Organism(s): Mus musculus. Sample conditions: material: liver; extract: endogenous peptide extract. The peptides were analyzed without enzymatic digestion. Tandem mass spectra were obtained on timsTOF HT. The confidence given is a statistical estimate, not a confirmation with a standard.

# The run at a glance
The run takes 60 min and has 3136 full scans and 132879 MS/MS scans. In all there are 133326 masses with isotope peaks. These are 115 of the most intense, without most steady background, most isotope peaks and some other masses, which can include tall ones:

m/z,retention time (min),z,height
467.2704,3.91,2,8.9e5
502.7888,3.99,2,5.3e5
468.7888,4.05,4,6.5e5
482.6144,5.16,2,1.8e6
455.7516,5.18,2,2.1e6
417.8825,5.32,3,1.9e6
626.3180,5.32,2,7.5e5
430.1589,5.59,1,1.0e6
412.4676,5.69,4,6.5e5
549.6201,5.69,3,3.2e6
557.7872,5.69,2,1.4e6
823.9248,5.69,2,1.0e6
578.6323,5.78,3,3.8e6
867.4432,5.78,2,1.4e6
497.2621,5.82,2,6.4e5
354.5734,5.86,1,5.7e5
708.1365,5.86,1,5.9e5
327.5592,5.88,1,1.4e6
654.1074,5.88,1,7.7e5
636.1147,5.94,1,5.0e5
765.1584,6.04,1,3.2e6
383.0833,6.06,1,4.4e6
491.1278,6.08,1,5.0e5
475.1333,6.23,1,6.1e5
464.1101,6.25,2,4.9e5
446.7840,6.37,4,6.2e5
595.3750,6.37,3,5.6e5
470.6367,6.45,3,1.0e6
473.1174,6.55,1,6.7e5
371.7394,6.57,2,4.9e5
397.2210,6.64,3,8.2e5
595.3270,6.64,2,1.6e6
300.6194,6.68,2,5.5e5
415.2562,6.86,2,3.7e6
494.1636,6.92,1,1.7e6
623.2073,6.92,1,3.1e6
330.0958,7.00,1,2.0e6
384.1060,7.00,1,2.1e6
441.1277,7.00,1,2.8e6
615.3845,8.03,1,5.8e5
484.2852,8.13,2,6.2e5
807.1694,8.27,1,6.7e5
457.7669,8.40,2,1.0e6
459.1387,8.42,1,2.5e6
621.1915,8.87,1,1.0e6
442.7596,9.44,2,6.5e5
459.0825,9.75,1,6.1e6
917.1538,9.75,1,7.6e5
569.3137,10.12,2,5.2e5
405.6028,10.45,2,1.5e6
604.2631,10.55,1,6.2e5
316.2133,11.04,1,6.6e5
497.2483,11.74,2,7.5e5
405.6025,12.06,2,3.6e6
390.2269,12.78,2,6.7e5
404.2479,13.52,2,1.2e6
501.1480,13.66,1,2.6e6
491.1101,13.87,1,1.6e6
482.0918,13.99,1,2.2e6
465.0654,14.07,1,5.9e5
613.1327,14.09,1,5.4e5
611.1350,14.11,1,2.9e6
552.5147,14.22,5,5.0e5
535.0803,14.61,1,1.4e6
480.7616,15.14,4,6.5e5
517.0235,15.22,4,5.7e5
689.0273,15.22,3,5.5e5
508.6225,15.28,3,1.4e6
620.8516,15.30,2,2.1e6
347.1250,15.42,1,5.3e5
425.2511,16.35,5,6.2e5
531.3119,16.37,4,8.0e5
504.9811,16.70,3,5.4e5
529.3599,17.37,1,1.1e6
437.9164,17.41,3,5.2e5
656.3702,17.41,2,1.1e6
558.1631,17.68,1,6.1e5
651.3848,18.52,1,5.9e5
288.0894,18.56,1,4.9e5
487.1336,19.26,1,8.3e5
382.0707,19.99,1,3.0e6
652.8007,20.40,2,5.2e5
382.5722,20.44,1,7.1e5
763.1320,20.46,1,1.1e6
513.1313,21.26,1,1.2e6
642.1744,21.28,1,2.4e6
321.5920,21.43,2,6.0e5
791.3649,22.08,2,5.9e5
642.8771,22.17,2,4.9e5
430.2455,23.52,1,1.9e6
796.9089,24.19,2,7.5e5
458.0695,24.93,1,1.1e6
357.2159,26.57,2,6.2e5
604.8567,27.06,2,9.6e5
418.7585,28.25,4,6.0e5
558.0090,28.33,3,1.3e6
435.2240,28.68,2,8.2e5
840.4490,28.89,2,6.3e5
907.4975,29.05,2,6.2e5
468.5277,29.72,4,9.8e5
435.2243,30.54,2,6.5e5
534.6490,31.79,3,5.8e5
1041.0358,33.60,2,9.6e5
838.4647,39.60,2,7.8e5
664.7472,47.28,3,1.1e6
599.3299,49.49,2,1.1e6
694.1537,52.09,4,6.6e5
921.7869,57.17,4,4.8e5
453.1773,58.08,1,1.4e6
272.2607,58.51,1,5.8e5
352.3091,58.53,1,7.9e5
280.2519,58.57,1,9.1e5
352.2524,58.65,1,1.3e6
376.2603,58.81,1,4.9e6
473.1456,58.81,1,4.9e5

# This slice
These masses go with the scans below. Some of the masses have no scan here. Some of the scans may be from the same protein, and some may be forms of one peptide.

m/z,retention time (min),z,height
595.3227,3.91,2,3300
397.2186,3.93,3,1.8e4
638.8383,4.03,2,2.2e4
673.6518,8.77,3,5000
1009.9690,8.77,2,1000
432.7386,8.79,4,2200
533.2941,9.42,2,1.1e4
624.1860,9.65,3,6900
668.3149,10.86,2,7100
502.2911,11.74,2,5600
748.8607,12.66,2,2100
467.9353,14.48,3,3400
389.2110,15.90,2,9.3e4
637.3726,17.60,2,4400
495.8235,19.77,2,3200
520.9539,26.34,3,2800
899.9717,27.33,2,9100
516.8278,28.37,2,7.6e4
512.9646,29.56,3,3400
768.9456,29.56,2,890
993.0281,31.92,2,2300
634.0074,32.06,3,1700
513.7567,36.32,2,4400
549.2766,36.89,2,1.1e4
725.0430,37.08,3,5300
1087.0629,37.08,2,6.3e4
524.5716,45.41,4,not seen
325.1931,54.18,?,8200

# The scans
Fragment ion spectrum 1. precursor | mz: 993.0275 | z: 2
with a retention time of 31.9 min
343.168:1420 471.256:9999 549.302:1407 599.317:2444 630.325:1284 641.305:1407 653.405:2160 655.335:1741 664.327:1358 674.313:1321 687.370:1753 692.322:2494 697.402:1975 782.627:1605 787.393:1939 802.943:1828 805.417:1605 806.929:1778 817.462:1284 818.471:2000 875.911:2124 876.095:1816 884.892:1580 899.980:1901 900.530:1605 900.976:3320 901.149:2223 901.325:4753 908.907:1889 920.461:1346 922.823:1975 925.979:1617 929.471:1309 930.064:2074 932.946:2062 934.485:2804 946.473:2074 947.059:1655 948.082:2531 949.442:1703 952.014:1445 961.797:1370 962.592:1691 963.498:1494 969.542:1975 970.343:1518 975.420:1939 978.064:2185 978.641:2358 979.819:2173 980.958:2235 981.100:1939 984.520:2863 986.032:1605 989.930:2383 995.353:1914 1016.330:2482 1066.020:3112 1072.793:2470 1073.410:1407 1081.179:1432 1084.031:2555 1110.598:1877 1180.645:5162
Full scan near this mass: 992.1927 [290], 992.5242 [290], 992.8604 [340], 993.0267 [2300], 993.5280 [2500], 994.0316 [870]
Possible sequences:
  VSYLNDLPSQRIQPQQV, probable, 90%
Protein: Peroxisomal acyl-coenzyme A oxidase 1 (Acox1, Q9R0H0)
Peaks accounted for: y4 (471.256), y5 (599.317), a6 (664.327), b6-H2O (674.313), b6 (692.322), b7-H2O (787.393), b7 (805.417), y15++ (899.980), b16-NH3++ (925.979), b16++ (934.485), p-NH3++ (984.520), y10 (1180.645)

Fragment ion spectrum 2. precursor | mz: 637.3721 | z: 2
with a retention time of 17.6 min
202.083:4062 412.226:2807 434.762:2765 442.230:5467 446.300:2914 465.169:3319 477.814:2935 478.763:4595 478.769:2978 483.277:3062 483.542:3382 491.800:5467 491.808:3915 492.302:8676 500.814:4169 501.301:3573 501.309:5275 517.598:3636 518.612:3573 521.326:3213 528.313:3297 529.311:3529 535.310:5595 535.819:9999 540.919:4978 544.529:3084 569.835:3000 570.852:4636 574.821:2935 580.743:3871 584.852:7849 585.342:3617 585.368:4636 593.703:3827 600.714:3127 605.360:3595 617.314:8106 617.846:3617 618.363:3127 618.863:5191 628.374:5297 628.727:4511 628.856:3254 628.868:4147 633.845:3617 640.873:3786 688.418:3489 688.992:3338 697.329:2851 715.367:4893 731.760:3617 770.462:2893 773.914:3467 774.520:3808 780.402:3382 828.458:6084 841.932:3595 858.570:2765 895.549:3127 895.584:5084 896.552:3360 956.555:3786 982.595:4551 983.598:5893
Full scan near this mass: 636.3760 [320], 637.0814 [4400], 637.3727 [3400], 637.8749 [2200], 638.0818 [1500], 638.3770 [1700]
Possible sequences:
  SVSPSKEIKIVS, confident, 99%
Protein: DEP domain-containing mTOR-interacting protein (Deptor, Q570Y9)
Peaks accounted for: int(PSKE) (442.230), y4 (446.300), b9++ (478.769), y9-H2O++ (491.800), y9-NH3++ (492.302), y9++ (500.814), b10++ (535.310), y10-NH3++ (535.819), b11++ (584.852), y11-NH3++ (585.342), p-H2O++ (628.374), p-NH3++ (628.856), y6 (688.418), b7 (715.367), b8 (828.458), b9 (956.555), y9-H2O (982.595), y9-NH3 (983.598)

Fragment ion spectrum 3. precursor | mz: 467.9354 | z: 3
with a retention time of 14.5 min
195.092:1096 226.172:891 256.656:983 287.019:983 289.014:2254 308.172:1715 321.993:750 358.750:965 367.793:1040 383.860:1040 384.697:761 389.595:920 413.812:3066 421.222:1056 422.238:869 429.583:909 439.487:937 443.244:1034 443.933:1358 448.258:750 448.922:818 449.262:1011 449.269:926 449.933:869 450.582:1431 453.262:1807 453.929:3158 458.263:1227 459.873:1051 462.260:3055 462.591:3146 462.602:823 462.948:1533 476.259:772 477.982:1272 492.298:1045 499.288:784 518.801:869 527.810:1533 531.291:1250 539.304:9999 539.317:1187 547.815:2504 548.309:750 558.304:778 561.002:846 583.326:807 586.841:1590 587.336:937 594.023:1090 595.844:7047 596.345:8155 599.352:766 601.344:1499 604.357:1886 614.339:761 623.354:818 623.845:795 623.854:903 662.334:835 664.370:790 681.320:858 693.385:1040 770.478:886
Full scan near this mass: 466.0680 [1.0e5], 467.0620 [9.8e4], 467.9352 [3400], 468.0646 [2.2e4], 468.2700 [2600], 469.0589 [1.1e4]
Possible sequences:
  GHLPRSYRLFR, probable, 90%
Protein: Mitochondrial-processing peptidase subunit alpha (Pmpca, Q9DC61)
Peaks accounted for: b3 (308.172), p-NH3+++ (462.260), p-NH3+++ M+1 (462.591), y7++ (499.288), y8-NH3++ (539.304), y8++ (547.815), y9-NH3++ (595.844), y9-NH3++ M+1 (596.345), y9++ (604.357), b10++ (614.339), y10-NH3++ (664.370)

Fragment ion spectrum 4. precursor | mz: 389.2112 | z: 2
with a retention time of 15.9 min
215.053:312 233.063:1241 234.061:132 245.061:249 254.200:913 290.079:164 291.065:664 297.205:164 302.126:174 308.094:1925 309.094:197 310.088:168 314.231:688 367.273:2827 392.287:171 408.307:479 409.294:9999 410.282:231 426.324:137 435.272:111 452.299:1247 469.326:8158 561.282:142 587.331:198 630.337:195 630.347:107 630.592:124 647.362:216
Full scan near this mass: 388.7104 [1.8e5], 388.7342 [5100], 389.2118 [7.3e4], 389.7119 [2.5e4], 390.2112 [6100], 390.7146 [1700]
Possible sequences:
  SKLASNGT, possible, 60%
Protein: F-BAR domain only protein 1 (Fcho1, Q8K285), if the peptide is right
Peaks accounted for: -

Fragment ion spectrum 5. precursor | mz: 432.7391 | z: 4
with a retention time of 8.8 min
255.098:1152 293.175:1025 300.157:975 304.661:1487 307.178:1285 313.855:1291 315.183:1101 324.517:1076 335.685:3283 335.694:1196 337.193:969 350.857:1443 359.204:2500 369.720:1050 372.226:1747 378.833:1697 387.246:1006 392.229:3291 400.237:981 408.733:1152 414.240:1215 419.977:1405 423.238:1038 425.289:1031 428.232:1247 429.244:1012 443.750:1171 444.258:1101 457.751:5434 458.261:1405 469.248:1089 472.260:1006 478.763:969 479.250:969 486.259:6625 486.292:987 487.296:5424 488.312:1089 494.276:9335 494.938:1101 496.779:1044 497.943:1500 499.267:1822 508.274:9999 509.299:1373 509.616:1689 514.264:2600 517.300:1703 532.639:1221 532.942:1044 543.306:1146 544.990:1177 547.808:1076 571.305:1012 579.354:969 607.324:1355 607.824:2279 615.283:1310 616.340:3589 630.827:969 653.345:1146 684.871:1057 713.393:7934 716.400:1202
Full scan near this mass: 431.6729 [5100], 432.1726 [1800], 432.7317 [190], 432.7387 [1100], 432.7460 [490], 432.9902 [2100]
Possible sequences:
  REVERLMTPEKRPS, confident, 99%
Protein: Fatty-acid amide hydrolase 1 (Faah, O08914)
Peaks accounted for: y5-NH3++ (300.157), b5++ (335.685), y3 (359.204), b6++ (392.229), p-H2O++++ (428.232), b7++ (457.751), y4 (487.296), b8-H2O++ (499.267), b8++ (508.274), b4 (514.264), y5 (616.340), b5-NH3 (653.345), y6 (713.393)

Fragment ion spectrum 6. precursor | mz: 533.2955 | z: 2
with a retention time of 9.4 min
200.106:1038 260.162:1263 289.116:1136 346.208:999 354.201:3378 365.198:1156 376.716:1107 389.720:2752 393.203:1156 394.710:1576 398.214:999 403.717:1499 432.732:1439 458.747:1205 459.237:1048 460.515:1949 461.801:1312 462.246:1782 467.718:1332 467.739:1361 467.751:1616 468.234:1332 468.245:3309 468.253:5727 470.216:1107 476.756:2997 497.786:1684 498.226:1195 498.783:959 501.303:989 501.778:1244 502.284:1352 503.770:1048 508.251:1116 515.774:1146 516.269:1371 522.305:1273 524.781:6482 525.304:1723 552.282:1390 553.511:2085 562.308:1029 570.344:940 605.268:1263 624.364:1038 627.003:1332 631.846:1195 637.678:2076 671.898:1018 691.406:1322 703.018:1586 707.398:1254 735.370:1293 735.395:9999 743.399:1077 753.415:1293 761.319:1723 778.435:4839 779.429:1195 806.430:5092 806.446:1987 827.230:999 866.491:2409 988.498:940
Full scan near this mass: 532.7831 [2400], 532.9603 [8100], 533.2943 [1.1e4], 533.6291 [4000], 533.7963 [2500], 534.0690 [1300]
Possible sequences:
  AQLREHAQL, probable, 95%
Protein: Angiopoietin-related protein 6 (Angptl6, Q8R0Z6)
Peaks accounted for: b2 (200.106), y2 (260.162), b7-H2O++ (394.710), b7++ (403.717), b8-H2O++ (458.747), b8-NH3++ (459.237), b8++ (467.751), y4 (468.253), y8++ (497.786), p-NH3++ (524.781), a6 (707.398), b6 (735.395), y6 (753.415), a7 (778.435), b7 (806.430), y7 (866.491)

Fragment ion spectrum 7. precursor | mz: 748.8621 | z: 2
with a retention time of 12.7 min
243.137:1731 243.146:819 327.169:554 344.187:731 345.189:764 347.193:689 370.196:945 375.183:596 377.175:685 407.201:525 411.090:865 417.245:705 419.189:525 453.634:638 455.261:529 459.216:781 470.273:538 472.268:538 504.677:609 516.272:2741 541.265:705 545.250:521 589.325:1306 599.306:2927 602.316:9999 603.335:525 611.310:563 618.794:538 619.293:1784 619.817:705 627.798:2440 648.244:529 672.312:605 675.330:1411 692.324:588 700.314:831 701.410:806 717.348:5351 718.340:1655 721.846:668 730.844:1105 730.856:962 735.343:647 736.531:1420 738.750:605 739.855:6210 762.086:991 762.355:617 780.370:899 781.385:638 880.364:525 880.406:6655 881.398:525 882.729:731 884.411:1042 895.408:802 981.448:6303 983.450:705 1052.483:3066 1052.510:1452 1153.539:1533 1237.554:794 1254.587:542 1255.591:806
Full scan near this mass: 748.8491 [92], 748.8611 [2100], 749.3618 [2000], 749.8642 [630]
Possible sequences:
  LETTATYDPKTQE, confident, 99%
Protein: Peroxisomal acyl-coenzyme A oxidase 1 (Acox1, Q9R0H0)
Peaks accounted for: b2 (243.137), b3 (344.187), int(PKTQ) (455.261), b5 (516.272), b6-H2O (599.306), y5 (602.316), b11++ (611.310), y11-H2O++ (618.794), y11-NH3++ (619.293), y11++ (627.798), b12++ (675.330), y12++ (692.324), y6-NH3 (700.314), y6 (717.348), p-H2O++ (739.855), b7-H2O (762.355), b7 (780.370), y7 (880.406), b8 (895.408), y8 (981.448), y9 (1052.483), y10 (1153.539), y11-NH3 (1237.554), y11 (1254.587), y11 M+1 (1255.591)

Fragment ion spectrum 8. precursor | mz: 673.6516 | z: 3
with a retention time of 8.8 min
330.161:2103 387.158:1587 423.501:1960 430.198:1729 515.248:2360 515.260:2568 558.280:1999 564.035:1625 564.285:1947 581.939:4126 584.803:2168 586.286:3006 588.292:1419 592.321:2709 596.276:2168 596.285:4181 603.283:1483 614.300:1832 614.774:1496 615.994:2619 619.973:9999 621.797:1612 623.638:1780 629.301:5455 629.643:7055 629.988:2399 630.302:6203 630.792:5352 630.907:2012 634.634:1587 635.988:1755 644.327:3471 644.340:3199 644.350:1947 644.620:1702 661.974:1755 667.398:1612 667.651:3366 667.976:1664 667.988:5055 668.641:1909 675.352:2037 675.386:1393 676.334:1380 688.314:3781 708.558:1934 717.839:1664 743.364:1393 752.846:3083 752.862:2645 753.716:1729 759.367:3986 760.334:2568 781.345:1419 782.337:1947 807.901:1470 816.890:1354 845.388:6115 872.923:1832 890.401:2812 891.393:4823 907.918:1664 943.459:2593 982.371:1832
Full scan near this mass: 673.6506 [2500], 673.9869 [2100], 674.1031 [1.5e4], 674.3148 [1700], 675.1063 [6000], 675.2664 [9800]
Possible sequences:
  [Acetyl]-SQEKASSPSGKMDGEKPVD, confident, 99%
Protein: Threonine--tRNA ligase 1, cytoplasmic (Tars1, Q9D0R2)
Peaks accounted for: y3 (330.161), b3 (387.158), b4 (515.248), b5 (586.286), b12-H2O++ (621.797), y12++ (630.302), b12++ (630.792), y6 (644.327), p-H2O+++ (667.651), p-NH3+++ (667.976), p-H2O+++ M+1 (667.988), b13++ (688.314), y15++ (752.846), b7 (760.334), b15++ (781.345), y16-H2O++ (807.901), y16++ (816.890), b16++ (845.388), y17-NH3++ (872.923), y8 (890.401), b18++ (943.459)

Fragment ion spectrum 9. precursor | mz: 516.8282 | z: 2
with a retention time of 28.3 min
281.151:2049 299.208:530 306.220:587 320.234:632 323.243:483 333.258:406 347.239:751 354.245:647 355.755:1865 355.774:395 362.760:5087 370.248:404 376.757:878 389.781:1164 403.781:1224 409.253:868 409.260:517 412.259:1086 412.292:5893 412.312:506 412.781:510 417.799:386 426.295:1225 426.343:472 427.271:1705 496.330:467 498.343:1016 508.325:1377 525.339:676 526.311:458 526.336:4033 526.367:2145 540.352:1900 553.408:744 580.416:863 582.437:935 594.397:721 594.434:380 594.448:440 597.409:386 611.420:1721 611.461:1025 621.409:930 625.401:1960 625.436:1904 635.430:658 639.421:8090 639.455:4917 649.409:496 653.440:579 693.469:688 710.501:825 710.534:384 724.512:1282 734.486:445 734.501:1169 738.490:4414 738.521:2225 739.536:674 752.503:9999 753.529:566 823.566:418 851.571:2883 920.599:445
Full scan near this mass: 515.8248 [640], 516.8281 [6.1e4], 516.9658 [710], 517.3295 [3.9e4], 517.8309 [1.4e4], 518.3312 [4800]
Possible sequences:
  [Acetyl]-AGKKVLIVY, confident, 98%
Protein: Ribosyldihydronicotinamide dehydrogenase [quinone] (Nqo2, Q9JI75)
Peaks accounted for: y2 (281.151), b7++ (376.757), b4-H2O (409.253), b8++ (426.295), b4 (427.271), a5 (498.343), b5-H2O (508.325), b5 (526.336), b6-H2O (621.409), b6 (639.421), a7 (724.512), y6 (734.486), b7 (752.503), b8 (851.571)

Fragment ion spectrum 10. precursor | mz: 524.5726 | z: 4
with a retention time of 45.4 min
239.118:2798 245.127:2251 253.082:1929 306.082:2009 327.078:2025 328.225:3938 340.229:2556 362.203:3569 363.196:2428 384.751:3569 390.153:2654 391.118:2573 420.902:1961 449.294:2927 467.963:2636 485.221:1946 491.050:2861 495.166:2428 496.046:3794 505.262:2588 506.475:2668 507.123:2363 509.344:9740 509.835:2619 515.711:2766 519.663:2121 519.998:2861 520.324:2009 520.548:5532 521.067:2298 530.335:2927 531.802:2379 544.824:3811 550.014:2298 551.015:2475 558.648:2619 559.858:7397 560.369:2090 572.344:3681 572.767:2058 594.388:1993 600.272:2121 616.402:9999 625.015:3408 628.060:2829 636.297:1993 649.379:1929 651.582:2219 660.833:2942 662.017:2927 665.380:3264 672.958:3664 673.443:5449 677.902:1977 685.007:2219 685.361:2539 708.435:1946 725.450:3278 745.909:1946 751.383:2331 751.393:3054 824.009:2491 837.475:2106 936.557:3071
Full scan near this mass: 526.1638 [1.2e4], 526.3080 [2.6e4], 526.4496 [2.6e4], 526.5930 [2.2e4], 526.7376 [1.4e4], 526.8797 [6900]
Possible sequences:
  VNHVGPFLLTHLLLPRLR, probable, 90%
Protein: Dehydrogenase/reductase SDR family member 13 (Dhrs13, Q5SS80)
Peaks accounted for: int(LLT) (328.225), y8++ (509.344), p-NH3++++ (520.324), y13+++ (530.335), y9++ (559.858), int(PFLLT) (572.344), y10++ (616.402), y16+++ (628.060), y11++ (672.958), b7 (751.393)

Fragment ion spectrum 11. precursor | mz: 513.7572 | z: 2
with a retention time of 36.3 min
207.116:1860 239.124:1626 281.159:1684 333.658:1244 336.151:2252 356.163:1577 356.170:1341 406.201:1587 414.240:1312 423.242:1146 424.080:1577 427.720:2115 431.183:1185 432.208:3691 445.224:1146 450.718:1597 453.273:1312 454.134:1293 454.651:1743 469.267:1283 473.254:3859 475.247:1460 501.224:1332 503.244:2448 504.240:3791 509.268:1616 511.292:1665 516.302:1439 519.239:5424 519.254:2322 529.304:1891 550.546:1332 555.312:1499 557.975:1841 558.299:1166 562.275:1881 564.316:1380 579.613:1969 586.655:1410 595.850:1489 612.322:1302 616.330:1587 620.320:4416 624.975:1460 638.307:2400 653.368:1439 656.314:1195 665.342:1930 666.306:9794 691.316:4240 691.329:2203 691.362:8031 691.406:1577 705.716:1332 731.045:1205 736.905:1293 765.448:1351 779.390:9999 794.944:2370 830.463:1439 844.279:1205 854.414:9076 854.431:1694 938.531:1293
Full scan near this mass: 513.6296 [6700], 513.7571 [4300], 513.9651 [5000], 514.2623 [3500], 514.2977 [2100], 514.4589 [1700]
Possible sequences:
  TAYAFHFLG, confident, 99%
Protein: Peroxisomal acyl-coenzyme A oxidase 1 (Acox1, Q9R0H0)
Peaks accounted for: b3 (336.151), int(AFH) (356.170), y7++ (427.720), y4 (473.254), int(AFHF) (503.244), int(YAFH) (519.239), y5 (620.320), b6 (691.316), y6 (691.362), y7 (854.414)

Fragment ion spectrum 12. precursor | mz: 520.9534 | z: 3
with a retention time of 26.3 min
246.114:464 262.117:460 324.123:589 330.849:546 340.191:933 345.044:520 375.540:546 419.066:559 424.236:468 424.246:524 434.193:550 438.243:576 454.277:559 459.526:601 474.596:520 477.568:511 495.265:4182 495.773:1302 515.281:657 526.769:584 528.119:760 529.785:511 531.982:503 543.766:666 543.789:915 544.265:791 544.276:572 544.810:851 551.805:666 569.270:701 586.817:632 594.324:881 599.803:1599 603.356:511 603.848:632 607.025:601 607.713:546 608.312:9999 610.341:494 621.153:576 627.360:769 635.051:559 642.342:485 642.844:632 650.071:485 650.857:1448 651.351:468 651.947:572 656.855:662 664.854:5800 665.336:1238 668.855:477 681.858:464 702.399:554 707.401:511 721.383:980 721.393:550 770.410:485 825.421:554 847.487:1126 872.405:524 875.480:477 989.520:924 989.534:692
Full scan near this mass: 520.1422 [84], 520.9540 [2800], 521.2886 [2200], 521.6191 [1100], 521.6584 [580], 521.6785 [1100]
Possible sequences:
  KERAAATFNPELIT, confident, 99%
Protein: Peroxisomal acyl-coenzyme A oxidase 1 (Acox1, Q9R0H0)
Peaks accounted for: b8++ (438.243), b9++ (495.265), p-NH3+++ (515.281), b10++ (543.789), b11-NH3++ (599.803), b11++ (608.312), b6-NH3 (610.341), b6 (627.360), b12++ (664.854), b13++ (721.393), a8 (847.487), b8 (875.480), b9 (989.520)

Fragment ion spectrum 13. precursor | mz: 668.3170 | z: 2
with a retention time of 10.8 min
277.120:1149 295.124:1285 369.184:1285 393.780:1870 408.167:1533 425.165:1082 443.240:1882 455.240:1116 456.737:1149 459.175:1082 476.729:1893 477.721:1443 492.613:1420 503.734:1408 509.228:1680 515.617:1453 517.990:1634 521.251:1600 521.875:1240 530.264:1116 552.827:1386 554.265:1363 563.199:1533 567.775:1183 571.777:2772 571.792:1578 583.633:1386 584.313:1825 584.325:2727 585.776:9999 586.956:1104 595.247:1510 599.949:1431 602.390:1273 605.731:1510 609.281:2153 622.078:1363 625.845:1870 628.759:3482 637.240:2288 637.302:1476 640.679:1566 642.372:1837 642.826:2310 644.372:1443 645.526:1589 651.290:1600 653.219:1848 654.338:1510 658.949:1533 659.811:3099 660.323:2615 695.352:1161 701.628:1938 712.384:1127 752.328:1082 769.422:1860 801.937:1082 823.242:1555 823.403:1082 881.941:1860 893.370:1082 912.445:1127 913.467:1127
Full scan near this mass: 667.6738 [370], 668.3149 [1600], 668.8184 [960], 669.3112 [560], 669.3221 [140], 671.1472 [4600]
Possible sequences:
  [Gln->pyro-Glu]-QTRSKQAEEEF, confident, 99%
Protein: Threonine--tRNA ligase 1, cytoplasmic (Tars1, Q9D0R2)
Peaks accounted for: y2-H2O (277.120), y2 (295.124), b3 (369.184), b8++ (456.737), b9++ (521.251), b5 (584.313), b10++ (585.776), p-NH3++ (659.811), b6-NH3 (695.352), b6 (712.384), b8 (912.445)

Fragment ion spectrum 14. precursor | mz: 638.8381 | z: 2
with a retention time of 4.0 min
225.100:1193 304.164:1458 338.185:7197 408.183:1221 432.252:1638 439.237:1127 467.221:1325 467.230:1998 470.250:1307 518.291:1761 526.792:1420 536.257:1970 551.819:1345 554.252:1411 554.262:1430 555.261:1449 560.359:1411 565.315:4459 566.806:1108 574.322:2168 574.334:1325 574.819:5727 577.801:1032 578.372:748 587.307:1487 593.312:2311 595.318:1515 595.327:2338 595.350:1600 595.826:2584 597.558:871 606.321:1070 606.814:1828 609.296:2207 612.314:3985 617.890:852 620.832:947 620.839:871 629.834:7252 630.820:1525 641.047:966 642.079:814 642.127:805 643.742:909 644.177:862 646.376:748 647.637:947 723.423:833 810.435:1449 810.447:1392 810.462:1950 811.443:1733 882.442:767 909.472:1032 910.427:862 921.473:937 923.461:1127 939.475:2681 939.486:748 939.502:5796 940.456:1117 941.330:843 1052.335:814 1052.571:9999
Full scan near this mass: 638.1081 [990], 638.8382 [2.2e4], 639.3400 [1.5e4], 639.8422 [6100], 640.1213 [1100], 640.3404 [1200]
Possible sequences:
  SHLESYKKRE, confident, 99%
Protein: Cytochrome c oxidase subunit 8A, mitochondrial (Cox8a, Q64445)
Peaks accounted for: b2 (225.100), y2 (304.164), b3 (338.185), y3 (432.252), b4 (467.221), int(HLES) (467.230), y7++ (470.250), y8++ (526.792), b5 (554.252), y4 (560.359), b9++ (565.315), y9++ (595.318), p-H2O++ (629.834), y5 (723.423), y6 (810.447), y7-H2O (921.473), y7 (939.486), y8 (1052.571)

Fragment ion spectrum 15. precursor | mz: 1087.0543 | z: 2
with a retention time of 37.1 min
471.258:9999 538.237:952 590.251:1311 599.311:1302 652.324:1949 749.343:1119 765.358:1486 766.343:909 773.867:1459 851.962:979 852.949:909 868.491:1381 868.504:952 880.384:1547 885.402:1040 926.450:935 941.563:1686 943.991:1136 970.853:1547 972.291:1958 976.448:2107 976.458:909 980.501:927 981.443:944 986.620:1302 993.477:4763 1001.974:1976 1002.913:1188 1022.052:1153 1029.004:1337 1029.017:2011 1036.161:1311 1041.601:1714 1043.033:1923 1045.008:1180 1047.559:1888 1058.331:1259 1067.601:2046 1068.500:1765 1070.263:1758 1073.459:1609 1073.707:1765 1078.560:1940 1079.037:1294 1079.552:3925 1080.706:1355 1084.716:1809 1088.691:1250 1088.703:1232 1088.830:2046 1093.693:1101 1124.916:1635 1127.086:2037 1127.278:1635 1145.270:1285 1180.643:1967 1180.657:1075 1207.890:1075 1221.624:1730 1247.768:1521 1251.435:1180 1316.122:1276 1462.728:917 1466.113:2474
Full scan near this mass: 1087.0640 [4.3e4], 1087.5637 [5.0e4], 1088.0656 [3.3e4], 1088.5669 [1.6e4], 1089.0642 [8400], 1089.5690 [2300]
Compared with scan 1, this peptide measures about 188.05 Da heavier. Shared peaks include that scan's y4, y5 and y10. Shifted by that mass: scan 1's b6 to 880.384 (b8 here), b7 to 993.477 (b9 here).
Possible sequences:
  GMVSYLNDLPSQRIQPQQV, probable, 90%
Protein: Peroxisomal acyl-coenzyme A oxidase 1 (Acox1, Q9R0H0)
Peaks accounted for: y4 (471.258), b5 (538.237), y5 (599.311), b7 (765.358), y7 (868.504), b8 (880.384), b9-NH3 (976.448), b9 (993.477), p-NH3++ (1078.560), y10 (1180.643)

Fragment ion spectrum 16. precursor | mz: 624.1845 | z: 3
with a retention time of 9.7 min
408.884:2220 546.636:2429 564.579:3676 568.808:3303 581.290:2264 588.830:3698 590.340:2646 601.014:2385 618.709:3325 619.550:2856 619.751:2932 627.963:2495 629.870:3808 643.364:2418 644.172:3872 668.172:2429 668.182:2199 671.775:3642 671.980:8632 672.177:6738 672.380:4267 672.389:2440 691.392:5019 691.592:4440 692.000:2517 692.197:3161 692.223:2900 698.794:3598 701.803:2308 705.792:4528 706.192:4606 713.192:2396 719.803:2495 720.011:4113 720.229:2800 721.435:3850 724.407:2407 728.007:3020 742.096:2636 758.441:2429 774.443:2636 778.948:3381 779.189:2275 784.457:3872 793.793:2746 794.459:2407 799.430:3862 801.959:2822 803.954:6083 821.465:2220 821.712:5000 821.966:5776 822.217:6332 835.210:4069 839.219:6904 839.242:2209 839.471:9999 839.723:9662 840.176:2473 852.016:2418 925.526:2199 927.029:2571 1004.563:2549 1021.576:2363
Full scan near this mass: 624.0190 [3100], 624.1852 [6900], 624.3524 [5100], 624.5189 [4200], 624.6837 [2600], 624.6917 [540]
Possible sequences: no peptide assigned

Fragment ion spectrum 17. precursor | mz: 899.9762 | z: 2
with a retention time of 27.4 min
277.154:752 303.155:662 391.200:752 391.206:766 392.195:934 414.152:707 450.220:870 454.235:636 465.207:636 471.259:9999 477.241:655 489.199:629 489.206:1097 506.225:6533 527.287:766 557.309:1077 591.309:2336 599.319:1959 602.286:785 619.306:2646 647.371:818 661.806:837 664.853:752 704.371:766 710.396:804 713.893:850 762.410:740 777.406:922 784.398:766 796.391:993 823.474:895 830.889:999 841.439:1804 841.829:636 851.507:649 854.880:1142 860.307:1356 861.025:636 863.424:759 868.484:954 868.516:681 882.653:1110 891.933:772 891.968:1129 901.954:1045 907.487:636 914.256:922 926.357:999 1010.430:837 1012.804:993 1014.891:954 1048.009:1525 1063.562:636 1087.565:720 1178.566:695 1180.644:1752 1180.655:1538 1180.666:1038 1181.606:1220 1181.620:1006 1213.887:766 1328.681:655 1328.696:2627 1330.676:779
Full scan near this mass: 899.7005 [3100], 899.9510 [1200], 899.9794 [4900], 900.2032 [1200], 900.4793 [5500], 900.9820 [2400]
Compared with scan 1, this peptide measures about 186.10 Da lighter. The peaks in common include that scan's y4, y5 and y10. Shifted by that mass, divided by the ion's charge: scan 1's b6 to 506.225 (b4 here), b7 to 619.306 (b5 here), b16++ to 841.439 (b14++ here).
Possible sequences:
  YLNDLPSQRIQPQQV, confident, 99%
Protein: Peroxisomal acyl-coenzyme A oxidase 1 (Acox1, Q9R0H0)
Peaks accounted for: b2 (277.154), b3 (391.200), y4-NH3 (454.235), y4 (471.259), b4-NH3 (489.199), b4 (506.225), y5 (599.319), b5-NH3 (602.286), b5 (619.306), y11++ (647.371), b11++ (664.853), b12-H2O++ (704.371), int(PSQRIQ) (710.396), b13++ (777.406), b14++ (841.439), y7 (868.484), b9 (1087.565), y10 (1180.644), b11 (1328.696)

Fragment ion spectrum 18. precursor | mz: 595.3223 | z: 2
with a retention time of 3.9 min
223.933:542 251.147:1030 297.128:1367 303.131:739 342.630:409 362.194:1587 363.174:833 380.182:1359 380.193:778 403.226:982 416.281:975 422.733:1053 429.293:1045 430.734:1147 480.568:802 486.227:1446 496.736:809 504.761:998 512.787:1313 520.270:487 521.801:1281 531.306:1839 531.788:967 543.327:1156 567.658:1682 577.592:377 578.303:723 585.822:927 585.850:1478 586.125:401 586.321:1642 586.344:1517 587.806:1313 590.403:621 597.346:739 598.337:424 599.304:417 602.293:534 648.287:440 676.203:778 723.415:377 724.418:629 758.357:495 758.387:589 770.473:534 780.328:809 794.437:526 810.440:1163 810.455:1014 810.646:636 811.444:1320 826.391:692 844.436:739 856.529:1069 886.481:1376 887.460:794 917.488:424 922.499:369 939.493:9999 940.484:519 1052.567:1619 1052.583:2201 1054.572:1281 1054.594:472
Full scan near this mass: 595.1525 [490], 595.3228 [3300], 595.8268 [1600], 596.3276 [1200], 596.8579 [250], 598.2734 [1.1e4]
Against scan 14, this peptide measures about 87.03 Da lighter. Recurring here: scan 14's y5, y6, y7 and y8. Moved by the same mass, divided by the ion's charge: that scan's b3 to 251.147 (b2 here), b4 to 380.193 (b3 here), b9++ to 521.801 (b8++ here).
Possible sequences:
  HLESYKKRE, confident, 99%
Protein: Cytochrome c oxidase subunit 8A, mitochondrial (Cox8a, Q64445)
Peaks accounted for: b2 (251.147), b3 (380.193), b8-H2O++ (512.787), b8++ (521.801), y4-NH3 (543.327), p-H2O++ (586.321), y5 (723.415), b6 (758.387), y6 (810.440), b7 (886.481), y7 (939.493), y8 (1052.567)

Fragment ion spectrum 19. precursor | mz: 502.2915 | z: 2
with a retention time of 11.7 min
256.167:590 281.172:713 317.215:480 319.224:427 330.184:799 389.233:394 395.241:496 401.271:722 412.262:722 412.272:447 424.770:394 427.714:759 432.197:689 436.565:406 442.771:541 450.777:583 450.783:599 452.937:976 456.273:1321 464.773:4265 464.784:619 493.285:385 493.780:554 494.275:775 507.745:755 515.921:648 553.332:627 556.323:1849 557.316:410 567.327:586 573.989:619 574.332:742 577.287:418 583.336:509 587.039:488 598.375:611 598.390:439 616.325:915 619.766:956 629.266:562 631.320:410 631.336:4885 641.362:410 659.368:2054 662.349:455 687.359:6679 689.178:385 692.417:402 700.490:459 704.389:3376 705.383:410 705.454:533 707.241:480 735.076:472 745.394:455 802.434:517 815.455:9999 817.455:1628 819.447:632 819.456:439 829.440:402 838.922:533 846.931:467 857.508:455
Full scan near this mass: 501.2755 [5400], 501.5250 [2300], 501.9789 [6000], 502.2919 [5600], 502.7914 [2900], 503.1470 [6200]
Possible sequences:
  ALARSGMKIG, confident, 99%
Protein: Small ribosomal subunit protein uS11 (Rps14, P62264)
Peaks accounted for: b3 (256.167), y3 (317.215), b4-NH3 (395.241), b4 (412.262), b9++ (464.773), p-H2O++ (493.285), p-NH3++ (493.780), b6 (556.323), a7 (659.368), b7 (687.359), y8-NH3 (802.434), b8 (815.455), y8 (819.447)

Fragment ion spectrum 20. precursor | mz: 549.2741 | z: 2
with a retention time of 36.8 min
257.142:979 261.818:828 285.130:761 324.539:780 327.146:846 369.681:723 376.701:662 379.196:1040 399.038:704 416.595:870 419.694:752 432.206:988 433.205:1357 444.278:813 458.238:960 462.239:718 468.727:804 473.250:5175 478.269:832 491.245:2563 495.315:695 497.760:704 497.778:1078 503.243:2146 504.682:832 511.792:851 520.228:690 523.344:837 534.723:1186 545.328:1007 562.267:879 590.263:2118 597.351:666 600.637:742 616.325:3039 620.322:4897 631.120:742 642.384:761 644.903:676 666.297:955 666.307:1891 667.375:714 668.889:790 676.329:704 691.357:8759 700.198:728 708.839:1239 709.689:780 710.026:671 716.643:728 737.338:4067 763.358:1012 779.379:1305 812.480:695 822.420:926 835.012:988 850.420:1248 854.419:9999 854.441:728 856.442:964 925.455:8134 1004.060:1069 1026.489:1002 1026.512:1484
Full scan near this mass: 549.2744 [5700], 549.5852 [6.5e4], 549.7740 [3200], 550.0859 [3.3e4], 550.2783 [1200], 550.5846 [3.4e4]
Against scan 11, this peptide measures about 71.03 Da heavier. Recurring here: that scan's y4, y5, y6 and y7.
Possible sequences:
  ATAYAFHFLG, confident, 99%
Protein: Peroxisomal acyl-coenzyme A oxidase 1 (Acox1, Q9R0H0)
Peaks accounted for: int(FHF) (432.206), y4 (473.250), int(AFHF) (503.243), y5 (620.322), y6 (691.357), y7 (854.419), y8 (925.455), y9 (1026.512)

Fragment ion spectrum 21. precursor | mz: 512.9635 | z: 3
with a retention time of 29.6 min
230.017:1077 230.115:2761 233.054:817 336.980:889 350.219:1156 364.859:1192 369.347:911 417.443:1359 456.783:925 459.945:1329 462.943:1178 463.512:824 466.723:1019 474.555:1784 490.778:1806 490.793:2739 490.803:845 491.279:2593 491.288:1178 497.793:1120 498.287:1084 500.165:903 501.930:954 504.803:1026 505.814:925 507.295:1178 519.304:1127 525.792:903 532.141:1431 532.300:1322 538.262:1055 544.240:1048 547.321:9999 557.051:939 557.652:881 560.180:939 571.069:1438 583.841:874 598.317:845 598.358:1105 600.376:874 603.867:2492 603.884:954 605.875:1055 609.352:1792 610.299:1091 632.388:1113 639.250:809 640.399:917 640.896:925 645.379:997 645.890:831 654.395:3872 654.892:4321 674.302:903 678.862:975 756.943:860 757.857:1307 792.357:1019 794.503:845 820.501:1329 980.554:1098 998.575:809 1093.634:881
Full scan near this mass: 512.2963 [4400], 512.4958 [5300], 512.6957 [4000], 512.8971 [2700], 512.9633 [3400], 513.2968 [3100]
Possible sequences:
  RDKVVPVADIITPN, probable, 90%
Protein: Pyridoxal kinase (Pdxk, Q8K183)
Peaks accounted for: y2 (230.115), b9++ (490.778), p-NH3+++ (507.295), b10++ (547.321), b5 (598.358), b11++ (603.867), b12-H2O++ (645.379), b12++ (654.395), b12++ M+1 (654.892), b7 (794.503), b9 (980.554), b10 (1093.634)

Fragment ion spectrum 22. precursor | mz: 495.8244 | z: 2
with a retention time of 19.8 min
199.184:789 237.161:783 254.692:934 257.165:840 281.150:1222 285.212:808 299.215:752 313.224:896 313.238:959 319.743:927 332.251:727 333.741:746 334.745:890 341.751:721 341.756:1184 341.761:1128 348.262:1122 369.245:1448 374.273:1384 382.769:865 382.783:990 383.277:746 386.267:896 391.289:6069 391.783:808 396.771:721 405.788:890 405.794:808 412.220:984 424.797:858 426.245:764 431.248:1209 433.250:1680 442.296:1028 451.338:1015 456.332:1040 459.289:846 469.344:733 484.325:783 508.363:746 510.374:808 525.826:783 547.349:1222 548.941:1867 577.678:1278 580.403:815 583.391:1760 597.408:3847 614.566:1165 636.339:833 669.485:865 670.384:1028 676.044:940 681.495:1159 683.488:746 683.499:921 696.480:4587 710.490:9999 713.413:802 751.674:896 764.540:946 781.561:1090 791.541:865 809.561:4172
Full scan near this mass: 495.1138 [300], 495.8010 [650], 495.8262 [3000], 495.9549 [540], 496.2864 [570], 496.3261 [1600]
Against scan 9, the neutral mass is about 42.01 Da lighter. The peaks in common include scan 9's y2. Shifted by that mass: scan 9's b5 to 484.325, b6 to 597.408, b7 to 710.490, b8 to 809.561.
Possible sequences:
  AGKKVLIVY, confident, 99%
Protein: Ribosyldihydronicotinamide dehydrogenase [quinone] (Nqo2, Q9JI75)
Peaks accounted for: y2 (281.150), b8-NH3++ (396.771), a5 (456.332), b5 (484.325), b6 (597.408), b7 (710.490), a8 (781.561), b8 (809.561)

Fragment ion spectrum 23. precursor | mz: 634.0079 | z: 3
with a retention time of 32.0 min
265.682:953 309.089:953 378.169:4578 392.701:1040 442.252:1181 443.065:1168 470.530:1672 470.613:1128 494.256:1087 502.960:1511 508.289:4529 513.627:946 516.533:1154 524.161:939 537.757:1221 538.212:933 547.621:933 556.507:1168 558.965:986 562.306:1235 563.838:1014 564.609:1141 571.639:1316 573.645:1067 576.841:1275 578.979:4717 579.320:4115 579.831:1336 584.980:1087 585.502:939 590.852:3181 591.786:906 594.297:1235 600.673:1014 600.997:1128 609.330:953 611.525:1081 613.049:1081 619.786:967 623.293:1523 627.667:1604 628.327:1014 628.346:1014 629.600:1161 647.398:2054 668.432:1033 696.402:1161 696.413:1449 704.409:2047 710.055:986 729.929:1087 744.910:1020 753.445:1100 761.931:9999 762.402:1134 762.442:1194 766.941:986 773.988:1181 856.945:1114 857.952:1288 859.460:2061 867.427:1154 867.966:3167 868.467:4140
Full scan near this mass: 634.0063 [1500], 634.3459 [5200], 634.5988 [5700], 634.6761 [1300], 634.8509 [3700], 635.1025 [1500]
Possible sequences:
  RRREIENLILNDPDF, probable, 90%
Protein: Peroxisomal acyl-coenzyme A oxidase 1 (Acox1, Q9R0H0)
Peaks accounted for: y3 (378.169), int(RRE) (442.252), b9++ (590.852), p-NH3+++ (628.327), b10++ (647.398), b11++ (704.409), b12++ (761.931), b14-NH3++ (859.460), b14++ (867.966), b14++ M+1 (868.467)

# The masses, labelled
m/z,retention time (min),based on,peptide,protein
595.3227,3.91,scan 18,HLESYKKRE,Cox8a
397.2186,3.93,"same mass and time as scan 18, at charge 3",HLESYKKRE,Cox8a
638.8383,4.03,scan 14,SHLESYKKRE,Cox8a
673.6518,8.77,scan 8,[Acetyl]-SQEKASSPSGKMDGEKPVD,Tars1
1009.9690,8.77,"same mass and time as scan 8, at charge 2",[Acetyl]-SQEKASSPSGKMDGEKPVD,Tars1
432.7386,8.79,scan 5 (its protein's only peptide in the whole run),REVERLMTPEKRPS,Faah (rests on one peptide)
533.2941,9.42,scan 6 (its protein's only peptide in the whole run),AQLREHAQL,Angptl6 (rests on one peptide)
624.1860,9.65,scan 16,unassigned,-
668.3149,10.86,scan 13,[Gln->pyro-Glu]-QTRSKQAEEEF,Tars1
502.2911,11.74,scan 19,ALARSGMKIG,Rps14
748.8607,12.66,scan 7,LETTATYDPKTQE,Acox1
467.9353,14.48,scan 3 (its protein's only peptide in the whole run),GHLPRSYRLFR,Pmpca (rests on one peptide)
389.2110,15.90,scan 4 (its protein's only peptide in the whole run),SKLASNGT (uncertain),"Fcho1, if the peptide is right (rests on one peptide)"
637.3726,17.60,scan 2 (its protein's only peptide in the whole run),SVSPSKEIKIVS,Deptor (rests on one peptide)
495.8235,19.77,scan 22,AGKKVLIVY,Nqo2
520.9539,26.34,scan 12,KERAAATFNPELIT,Acox1
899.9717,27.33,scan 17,YLNDLPSQRIQPQQV,Acox1
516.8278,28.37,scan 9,[Acetyl]-AGKKVLIVY,Nqo2
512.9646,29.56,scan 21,RDKVVPVADIITPN,Pdxk
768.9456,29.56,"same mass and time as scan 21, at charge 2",RDKVVPVADIITPN,Pdxk
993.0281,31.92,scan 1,VSYLNDLPSQRIQPQQV,Acox1
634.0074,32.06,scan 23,RRREIENLILNDPDF,Acox1
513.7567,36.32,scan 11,TAYAFHFLG,Acox1
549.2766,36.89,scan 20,ATAYAFHFLG,Acox1
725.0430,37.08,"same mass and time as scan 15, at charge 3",GMVSYLNDLPSQRIQPQQV,Acox1
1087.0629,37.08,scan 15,GMVSYLNDLPSQRIQPQQV,Acox1
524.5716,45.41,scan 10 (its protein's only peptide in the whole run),VNHVGPFLLTHLLLPRLR,Dhrs13 (rests on one peptide)
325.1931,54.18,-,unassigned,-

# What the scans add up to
- Scans 1, 7, 11, 12, 15, 17, 20 and 23: 8 peptides of Peroxisomal acyl-coenzyme A oxidase 1 (Acox1, Q9R0H0). These scans cover residues 7-20, 32-46, 150-162, 336-345 and 450-468 of its 661 residues.
- Scans 8 and 13: 2 peptides of Threonine--tRNA ligase 1, cytoplasmic (Tars1, Q9D0R2). These scans cover residues 2-20 and 712-722 of its 722 residues.
- Scans 14 and 18: 2 peptides of Cytochrome c oxidase subunit 8A, mitochondrial (Cox8a, Q64445). These scans cover residues 60-69 of its 69 residues.